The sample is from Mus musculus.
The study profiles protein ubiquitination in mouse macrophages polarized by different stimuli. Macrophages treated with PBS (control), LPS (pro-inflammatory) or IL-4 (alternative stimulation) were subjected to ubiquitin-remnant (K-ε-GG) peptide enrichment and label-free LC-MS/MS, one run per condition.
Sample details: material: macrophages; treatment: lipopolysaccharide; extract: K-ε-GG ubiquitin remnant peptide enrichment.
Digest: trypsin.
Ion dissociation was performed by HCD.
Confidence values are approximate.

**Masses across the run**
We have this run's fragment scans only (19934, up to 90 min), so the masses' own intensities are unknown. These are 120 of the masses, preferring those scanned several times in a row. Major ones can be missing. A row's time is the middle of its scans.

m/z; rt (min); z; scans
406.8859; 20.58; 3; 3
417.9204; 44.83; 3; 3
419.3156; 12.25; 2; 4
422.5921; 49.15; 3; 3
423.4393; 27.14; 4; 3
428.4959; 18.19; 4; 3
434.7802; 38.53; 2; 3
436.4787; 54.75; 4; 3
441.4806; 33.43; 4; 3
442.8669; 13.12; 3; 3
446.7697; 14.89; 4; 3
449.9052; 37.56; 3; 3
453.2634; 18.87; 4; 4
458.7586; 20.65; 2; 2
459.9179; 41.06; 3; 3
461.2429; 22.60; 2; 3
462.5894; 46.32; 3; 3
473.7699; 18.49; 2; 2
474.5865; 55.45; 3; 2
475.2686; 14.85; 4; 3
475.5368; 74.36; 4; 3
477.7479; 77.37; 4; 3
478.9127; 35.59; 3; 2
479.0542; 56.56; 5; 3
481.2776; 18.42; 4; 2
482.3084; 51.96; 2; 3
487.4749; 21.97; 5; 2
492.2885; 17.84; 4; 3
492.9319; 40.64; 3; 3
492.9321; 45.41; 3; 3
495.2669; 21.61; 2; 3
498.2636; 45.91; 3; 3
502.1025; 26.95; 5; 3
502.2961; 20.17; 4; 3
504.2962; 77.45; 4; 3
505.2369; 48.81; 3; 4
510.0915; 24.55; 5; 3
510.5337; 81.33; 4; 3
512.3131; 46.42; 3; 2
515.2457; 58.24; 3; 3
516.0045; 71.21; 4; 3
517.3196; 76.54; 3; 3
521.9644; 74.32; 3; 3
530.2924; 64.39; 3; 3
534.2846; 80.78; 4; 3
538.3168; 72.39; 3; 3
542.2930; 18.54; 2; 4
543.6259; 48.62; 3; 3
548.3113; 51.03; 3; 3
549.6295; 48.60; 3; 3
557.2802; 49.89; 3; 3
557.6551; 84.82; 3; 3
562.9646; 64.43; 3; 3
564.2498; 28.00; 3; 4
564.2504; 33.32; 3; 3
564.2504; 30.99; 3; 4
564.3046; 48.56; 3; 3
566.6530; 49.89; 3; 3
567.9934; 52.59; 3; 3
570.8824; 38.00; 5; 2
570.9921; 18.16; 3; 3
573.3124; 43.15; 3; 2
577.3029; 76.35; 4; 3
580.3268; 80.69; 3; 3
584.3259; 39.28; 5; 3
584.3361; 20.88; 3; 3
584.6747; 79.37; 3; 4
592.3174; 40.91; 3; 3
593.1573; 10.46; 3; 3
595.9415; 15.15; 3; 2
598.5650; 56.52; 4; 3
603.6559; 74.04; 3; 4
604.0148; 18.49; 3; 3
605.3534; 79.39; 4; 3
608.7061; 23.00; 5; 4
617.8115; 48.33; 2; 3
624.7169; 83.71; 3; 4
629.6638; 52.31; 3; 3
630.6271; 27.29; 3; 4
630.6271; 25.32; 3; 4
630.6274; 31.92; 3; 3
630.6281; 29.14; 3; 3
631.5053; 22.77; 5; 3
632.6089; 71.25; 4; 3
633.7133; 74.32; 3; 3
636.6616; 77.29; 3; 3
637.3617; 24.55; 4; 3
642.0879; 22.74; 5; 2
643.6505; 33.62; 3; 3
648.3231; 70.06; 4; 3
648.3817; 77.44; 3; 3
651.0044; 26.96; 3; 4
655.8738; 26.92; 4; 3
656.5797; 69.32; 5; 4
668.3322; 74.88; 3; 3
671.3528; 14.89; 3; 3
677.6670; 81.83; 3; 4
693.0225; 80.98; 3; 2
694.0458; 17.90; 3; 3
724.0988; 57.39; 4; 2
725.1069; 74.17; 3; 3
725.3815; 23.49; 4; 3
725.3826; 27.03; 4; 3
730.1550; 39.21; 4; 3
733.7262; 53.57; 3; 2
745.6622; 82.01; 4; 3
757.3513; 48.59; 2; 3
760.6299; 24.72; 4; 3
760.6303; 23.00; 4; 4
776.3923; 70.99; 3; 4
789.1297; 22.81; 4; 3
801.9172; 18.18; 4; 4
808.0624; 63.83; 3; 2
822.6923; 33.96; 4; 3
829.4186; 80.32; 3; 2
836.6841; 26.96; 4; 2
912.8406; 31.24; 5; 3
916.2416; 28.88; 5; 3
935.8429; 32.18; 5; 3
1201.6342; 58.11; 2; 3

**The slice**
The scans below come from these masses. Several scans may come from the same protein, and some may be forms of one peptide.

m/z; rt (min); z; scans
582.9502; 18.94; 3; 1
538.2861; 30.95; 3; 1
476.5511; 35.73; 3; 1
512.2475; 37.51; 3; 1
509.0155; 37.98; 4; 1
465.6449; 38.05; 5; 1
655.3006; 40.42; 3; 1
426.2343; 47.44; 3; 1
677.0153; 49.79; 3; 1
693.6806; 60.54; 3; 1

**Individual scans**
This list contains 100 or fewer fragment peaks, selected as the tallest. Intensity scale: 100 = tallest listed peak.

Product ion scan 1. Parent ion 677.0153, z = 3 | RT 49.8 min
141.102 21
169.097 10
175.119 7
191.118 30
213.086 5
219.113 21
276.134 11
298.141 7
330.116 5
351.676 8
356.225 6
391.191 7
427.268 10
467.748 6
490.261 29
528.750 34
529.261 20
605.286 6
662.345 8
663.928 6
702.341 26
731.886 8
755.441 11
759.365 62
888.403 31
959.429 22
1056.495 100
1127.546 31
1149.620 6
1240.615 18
Marked peaks: 141.102 (internal-AP-CO); 169.097 (internal-AP); 175.119 (y1); 191.118 (a2); 213.086 (internal-PD); 219.113 (b2); 276.134 (b3); 298.141 (internal-PAE); 351.676 (y6 2+); 356.225 (internal-IK(gg)); 391.191 (y3); 427.268 (internal-K(gg)IA); 490.261 (y4); 528.750 (y10 2+); 605.286 (y5); 702.341 (y6); 759.365 (y7); 888.403 (y8); 1056.495 (y10); 1240.615 (y12)
Rank 1: FAGASIK(gg)IAPAEGPDVSER, probability 99%

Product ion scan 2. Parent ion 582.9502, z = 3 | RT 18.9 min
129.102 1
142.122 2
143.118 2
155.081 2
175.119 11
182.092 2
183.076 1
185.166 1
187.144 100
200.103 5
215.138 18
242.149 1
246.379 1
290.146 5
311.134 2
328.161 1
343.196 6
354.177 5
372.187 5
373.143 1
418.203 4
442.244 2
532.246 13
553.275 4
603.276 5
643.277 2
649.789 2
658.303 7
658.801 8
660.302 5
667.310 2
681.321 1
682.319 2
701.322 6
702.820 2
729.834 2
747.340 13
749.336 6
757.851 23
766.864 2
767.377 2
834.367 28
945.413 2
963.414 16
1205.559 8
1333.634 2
Marked peaks: 175.119 (y1); 187.144 (a2); 200.103 (internal-QA); 215.138 (b2); 242.149 (internal-IQ); 290.146 (y2); 328.161 (internal-QAQ); 343.196 (b3); 354.177 (internal-K(gg)E-H2O); 372.187 (internal-K(gg)E); 418.203 (y3); 532.246 (y4); 603.276 (y9 2+); 643.277 (y5-NH3); 658.303 (y10-H2O 2+); 658.801 (y10-NH3 2+); 660.302 (y5); 667.310 (y10 2+); 702.820 (y11 2+); 747.340 (y6); 757.851 (y12-H2O 2+); 766.864 (y12 2+); 834.367 (y7); 945.413 (y8-H2O); 963.414 (y8); 1205.559 (y9); 1333.634 (y10)
Rank 1: TIQAQK(gg)ESSQNQDR, probability 99%

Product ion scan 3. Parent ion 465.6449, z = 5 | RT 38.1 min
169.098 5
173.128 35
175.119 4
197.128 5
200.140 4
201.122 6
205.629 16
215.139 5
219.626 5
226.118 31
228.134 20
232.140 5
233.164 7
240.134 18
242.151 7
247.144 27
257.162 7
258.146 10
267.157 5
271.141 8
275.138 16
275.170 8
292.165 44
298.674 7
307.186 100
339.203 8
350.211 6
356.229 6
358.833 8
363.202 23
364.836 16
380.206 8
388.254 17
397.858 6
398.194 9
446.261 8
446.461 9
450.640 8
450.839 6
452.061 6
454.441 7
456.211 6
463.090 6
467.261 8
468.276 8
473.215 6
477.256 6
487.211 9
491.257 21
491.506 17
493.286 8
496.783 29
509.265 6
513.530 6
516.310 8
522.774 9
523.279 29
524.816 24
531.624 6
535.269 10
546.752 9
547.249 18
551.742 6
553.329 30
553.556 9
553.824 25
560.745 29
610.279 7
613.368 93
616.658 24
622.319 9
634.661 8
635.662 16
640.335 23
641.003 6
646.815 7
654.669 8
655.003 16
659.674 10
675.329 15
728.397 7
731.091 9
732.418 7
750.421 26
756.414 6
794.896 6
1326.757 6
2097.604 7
Marked peaks: 169.098 (internal-AP); 200.140 (internal-KA); 226.118 (internal-PQ); 242.151 (internal-QI); 247.144 (internal-FV); 257.162 (y2-H2O); 258.146 (y2-NH3); 275.138 (b2-NH3); 275.170 (y2); 292.165 (b2); 298.674 (y5-NH3 2+); 307.186 (y5 2+); 339.203 (internal-PQI); 356.229 (internal-LK(gg)); 363.202 (b3); 380.206 (internal-K(gg)H); 388.254 (y3); 398.194 (b7-H2O 2+); 467.261 (internal-PQIQ); 477.256 (internal-K(gg)HP); 487.211 (b8 2+); 493.286 (internal-LK(gg)H); 496.783 (y7 2+); 516.310 (y4); 551.742 (b9-H2O 2+); 553.329 (y8 2+); 560.745 (b9 2+); 610.279 (b10 2+); 613.368 (y5); 622.319 (y14 3+); 654.669 (y15 3+); 655.003 (y15 3+ M+1); 750.421 (y6); 756.414 (y11 2+)
Rank 1: YKAPTDHC(cam)FVLK(gg)HPQIQK, probability 99%

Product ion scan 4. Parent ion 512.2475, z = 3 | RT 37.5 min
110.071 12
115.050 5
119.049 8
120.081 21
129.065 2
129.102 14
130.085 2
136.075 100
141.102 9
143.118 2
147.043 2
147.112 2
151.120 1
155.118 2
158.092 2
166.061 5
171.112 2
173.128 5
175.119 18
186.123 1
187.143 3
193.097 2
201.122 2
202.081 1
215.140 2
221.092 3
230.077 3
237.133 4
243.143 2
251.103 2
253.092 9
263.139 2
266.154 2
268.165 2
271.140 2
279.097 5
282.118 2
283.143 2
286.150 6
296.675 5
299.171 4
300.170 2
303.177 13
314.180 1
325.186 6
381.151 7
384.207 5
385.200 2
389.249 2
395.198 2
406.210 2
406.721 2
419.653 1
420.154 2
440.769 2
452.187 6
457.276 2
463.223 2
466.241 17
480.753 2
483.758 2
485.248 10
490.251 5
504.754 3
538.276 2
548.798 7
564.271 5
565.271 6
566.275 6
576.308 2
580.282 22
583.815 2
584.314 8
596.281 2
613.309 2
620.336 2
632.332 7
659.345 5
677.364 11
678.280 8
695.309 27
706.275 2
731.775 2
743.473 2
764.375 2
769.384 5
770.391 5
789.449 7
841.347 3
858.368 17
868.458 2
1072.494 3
Marked peaks: 136.075 (immonium Y); 158.092 (y1-NH3); 175.119 (y1); 187.143 (internal-TL-CO); 193.097 (a2); 202.081 (internal-DN-CO); 215.140 (internal-TL); 221.092 (b2); 230.077 (internal-DN); 251.103 (internal-YD-CO); 279.097 (internal-YD); 286.150 (y2-NH3); 303.177 (y2); 457.276 (internal-K(gg)TL); 463.223 (b3); 466.241 (y3); 564.271 (b4); 580.282 (y4); 620.336 (internal-K(gg)TLY); 659.345 (b5-H2O); 677.364 (b5); 678.280 (y5-NH3); 695.309 (y5); 841.347 (y6-NH3); 858.368 (y6); 1072.494 (y8)
Rank 1: YGK(gg)TLYDNYQR, probability 99%

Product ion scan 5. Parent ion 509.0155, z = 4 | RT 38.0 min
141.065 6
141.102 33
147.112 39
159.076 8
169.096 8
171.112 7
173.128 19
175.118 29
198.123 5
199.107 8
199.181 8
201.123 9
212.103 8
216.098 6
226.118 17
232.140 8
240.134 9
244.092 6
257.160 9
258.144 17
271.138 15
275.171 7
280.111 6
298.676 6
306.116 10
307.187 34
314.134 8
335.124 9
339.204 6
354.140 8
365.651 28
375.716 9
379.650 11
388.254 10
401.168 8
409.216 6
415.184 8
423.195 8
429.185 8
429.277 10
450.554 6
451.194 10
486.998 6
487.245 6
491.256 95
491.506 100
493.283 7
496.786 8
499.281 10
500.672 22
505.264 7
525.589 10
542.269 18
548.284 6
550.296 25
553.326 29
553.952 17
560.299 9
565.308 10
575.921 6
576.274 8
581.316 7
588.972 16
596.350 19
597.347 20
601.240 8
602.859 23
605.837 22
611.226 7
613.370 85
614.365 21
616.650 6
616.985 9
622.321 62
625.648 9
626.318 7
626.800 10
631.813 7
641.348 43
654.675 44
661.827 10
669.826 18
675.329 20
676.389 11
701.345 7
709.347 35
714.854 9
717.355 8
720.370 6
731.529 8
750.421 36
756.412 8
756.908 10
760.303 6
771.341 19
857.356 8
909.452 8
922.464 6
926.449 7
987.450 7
Compared with scan 3, the neutral mass is about 291.16 Da lighter. Recurring here: scan 3's y5, y5 2+, y6, y7 2+, y8 2+, y11 2+, y14 3+ and y15 3+.
Marked peaks: 141.102 (a2); 147.112 (y1); 169.096 (b2); 257.160 (y2-H2O); 258.144 (y2-NH3); 275.171 (y2); 298.676 (y5-NH3 2+); 307.187 (y5 2+); 314.134 (internal-PTD); 339.204 (internal-PQI); 354.140 (internal-TDH); 375.716 (y6 2+); 388.254 (y3); 451.194 (internal-PTDH); 491.256 (y15 4+); 491.506 (y15 4+ M+1); 493.283 (internal-LK(gg)H); 496.786 (y7 2+); 499.281 (y4-NH3); 550.296 (y12 3+); 553.326 (y8 2+); 602.859 (y9 2+); 611.226 (internal-PTDHC(cam)); 613.370 (y5); 622.321 (y14 3+); 654.675 (y15 3+); 676.389 (y10 2+); 750.421 (y6); 756.412 (y11 2+); 756.908 (y11 2+ M+1)
Rank 1: APTDHC(cam)FVLK(gg)HPQIQK, probability 99%

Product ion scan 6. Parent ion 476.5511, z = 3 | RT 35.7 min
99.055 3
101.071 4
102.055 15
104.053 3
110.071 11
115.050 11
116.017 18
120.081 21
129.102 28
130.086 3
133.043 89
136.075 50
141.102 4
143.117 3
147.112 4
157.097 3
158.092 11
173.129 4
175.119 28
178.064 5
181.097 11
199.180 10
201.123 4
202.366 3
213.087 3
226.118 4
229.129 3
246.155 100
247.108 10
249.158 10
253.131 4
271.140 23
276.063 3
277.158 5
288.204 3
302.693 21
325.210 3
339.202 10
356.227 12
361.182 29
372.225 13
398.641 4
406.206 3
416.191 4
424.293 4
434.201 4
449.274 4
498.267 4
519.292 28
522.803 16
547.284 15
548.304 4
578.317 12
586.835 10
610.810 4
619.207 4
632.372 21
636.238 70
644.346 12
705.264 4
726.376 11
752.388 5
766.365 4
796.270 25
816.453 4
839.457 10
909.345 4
Marked peaks: 133.043 (immonium C(cam)); 136.075 (immonium Y); 158.092 (y1-NH3); 175.119 (y1); 181.097 (y3 2+); 229.129 (y2-NH3); 246.155 (y2); 276.063 (internal-C(cam)D); 339.202 (b2-NH3); 356.227 (b2); 361.182 (y3); 398.641 (y6 2+); 406.206 (internal-K(gg)Y); 519.292 (b3); 619.207 (y5-NH3); 632.372 (b4); 636.238 (y5); 796.270 (y6); 909.345 (y7)
Rank 1: IK(gg)YLC(cam)C(cam)DDAR, probability 99%

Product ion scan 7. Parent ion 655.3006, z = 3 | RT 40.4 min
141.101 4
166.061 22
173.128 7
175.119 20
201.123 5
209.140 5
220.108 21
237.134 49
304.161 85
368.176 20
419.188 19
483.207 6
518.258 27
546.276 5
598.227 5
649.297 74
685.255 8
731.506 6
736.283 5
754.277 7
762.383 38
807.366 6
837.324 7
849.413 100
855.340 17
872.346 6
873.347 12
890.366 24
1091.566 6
Marked peaks: 173.128 (internal-SL-CO); 175.119 (y1); 201.123 (internal-SL); 209.140 (a2); 237.134 (b2); 304.161 (y2); 368.176 (b3); 419.188 (y3); 483.207 (b4); 518.258 (y4); 546.276 (y8 2+); 598.227 (b5); 649.297 (y5); 685.255 (b6); 754.277 (b7-H2O); 762.383 (y6); 849.413 (y7); 855.340 (b8-H2O); 873.347 (b8); 1091.566 (y8)
Rank 1: VHMDDSSTK(gg)SLMVDER, probability 99%

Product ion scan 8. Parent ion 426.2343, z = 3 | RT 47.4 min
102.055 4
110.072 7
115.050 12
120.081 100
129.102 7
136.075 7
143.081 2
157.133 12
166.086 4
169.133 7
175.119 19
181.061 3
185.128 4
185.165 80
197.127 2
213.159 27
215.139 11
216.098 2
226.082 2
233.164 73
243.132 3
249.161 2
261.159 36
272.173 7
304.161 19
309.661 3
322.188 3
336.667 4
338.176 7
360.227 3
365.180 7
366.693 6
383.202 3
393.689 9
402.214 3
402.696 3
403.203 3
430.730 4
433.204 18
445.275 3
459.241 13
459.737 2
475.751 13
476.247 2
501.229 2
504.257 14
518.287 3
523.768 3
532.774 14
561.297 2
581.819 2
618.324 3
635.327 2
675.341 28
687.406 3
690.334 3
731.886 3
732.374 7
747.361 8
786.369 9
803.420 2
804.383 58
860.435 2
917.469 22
Marked peaks: 102.055 (immonium E); 120.081 (immonium F); 175.119 (y1); 185.165 (a2); 213.159 (b2); 215.139 (internal-LE-CO); 233.164 (internal-LF-CO); 243.132 (internal-LE); 261.159 (internal-LF); 304.161 (y2); 338.176 (y4 2+); 360.227 (b3); 393.689 (y5-H2O 2+); 402.696 (y5 2+); 433.204 (y3); 459.241 (y6 2+); 501.229 (internal-EK(gg)E); 523.768 (y7-H2O 2+); 532.774 (y7 2+); 675.341 (y4); 786.369 (y5-H2O); 804.383 (y5); 917.469 (y6)
Rank 1: VLFLEK(gg)EER, probability 99%

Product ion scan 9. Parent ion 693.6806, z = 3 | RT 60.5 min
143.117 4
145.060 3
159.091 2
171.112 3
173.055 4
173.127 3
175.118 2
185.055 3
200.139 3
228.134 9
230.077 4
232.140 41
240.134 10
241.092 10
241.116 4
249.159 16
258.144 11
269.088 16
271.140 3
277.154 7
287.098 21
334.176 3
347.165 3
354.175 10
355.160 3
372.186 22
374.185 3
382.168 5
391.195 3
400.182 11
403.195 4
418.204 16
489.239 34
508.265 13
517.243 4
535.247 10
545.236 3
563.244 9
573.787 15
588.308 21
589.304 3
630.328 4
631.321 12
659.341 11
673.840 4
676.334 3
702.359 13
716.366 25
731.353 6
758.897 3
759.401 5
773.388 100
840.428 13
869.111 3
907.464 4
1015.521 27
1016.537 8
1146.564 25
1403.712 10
Marked peaks: 143.117 (internal-GI-CO); 145.060 (a2); 171.112 (internal-GI); 173.055 (b2); 175.118 (y1); 228.134 (internal-GGI); 230.077 (b3); 232.140 (y2); 240.134 (internal-IGS-H2O); 249.159 (internal-IY-CO); 258.144 (internal-IGS); 269.088 (b4-H2O); 277.154 (internal-IY); 287.098 (b4); 334.176 (internal-GIY); 347.165 (y3); 372.186 (a5); 374.185 (internal-MK(gg)); 382.168 (b5-H2O); 391.195 (internal-GGIY); 400.182 (b5); 418.204 (y4); 489.239 (y5); 508.265 (y10 2+); 535.247 (a6); 545.236 (b6-H2O); 563.244 (b6); 573.787 (y11 2+); 588.308 (y6); 630.328 (y12 2+); 659.341 (y7); 673.840 (y13 2+); 676.334 (b7); 702.359 (y14 2+); 716.366 (y8); 758.897 (y15 2+); 759.401 (y15 2+ M+1); 773.388 (y9); 840.428 (y16 2+); 1015.521 (y10); 1146.564 (y11); 1403.712 (y14)
Rank 1: GDGGIYIGSIMK(gg)GGAVAADGR, probability 99%

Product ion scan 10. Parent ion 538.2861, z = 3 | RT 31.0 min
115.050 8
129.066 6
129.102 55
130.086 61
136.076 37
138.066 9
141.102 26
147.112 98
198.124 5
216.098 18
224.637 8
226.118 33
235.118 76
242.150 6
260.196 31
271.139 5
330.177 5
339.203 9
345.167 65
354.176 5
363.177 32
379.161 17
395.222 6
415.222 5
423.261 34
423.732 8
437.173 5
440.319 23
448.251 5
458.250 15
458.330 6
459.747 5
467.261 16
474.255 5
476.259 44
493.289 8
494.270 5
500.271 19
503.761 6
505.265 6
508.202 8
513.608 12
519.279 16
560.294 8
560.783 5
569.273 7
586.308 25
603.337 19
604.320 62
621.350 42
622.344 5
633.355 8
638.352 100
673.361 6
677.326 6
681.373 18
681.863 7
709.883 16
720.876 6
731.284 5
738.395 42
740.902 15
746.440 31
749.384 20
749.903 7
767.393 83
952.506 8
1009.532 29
Marked peaks: 129.102 (y1-H2O); 130.086 (y1-NH3); 136.076 (immonium Y); 147.112 (y1); 198.124 (internal-PQ-CO); 216.098 (internal-SQ); 226.118 (internal-PQ); 235.118 (b2); 242.150 (internal-QI); 260.196 (y2); 339.203 (internal-PQI); 345.167 (b3-H2O); 363.177 (b3); 379.161 (internal-SQY); 415.222 (b6-NH3 2+); 423.261 (y3); 423.732 (b6 2+); 458.250 (b4-H2O); 467.261 (internal-PQIQ); 476.259 (b4); 505.265 (y7 2+); 508.202 (internal-ESQY); 560.294 (y8-H2O 2+); 560.783 (y8-NH3 2+); 586.308 (b5-H2O); 604.320 (b5); 638.352 (y5); 677.326 (b10 2+); 738.395 (y11 2+); 749.384 (y6-H2O); 767.393 (y6); 1009.532 (y7)
Rank 1: HPQIQK(gg)ESQYIK, probability 99%

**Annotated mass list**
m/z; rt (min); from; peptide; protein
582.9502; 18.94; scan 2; TIQAQK(gg)ESSQNQDR; Apbb1ip
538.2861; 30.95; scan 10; HPQIQK(gg)ESQYIK; Apbb1ip
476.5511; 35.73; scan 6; IK(gg)YLC(cam)C(cam)DDAR; Apbb1ip
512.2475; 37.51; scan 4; YGK(gg)TLYDNYQR; Apbb1ip
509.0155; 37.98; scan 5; APTDHC(cam)FVLK(gg)HPQIQK; Apbb1ip
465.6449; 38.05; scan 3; YKAPTDHC(cam)FVLK(gg)HPQIQK; Apbb1ip
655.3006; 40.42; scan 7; VHMDDSSTK(gg)SLMVDER; Apbb1ip
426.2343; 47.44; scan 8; VLFLEK(gg)EER; Apbb1ip
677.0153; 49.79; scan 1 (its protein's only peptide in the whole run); FAGASIK(gg)IAPAEGPDVSER; Igf2bp2 (rests on one peptide)
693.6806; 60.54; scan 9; GDGGIYIGSIMK(gg)GGAVAADGR; Dvl2 (or a close relative)

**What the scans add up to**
- Scans 2, 3, 4, 5, 6, 7, 8 and 10: 8 peptides of Amyloid beta A4 precursor protein-binding family B member 1-interacting protein (Apbb1ip, Q8R5A3). These scans cover residues 82-95, 185-200, 258-266, 377-408 and 422-432 of its 670 residues.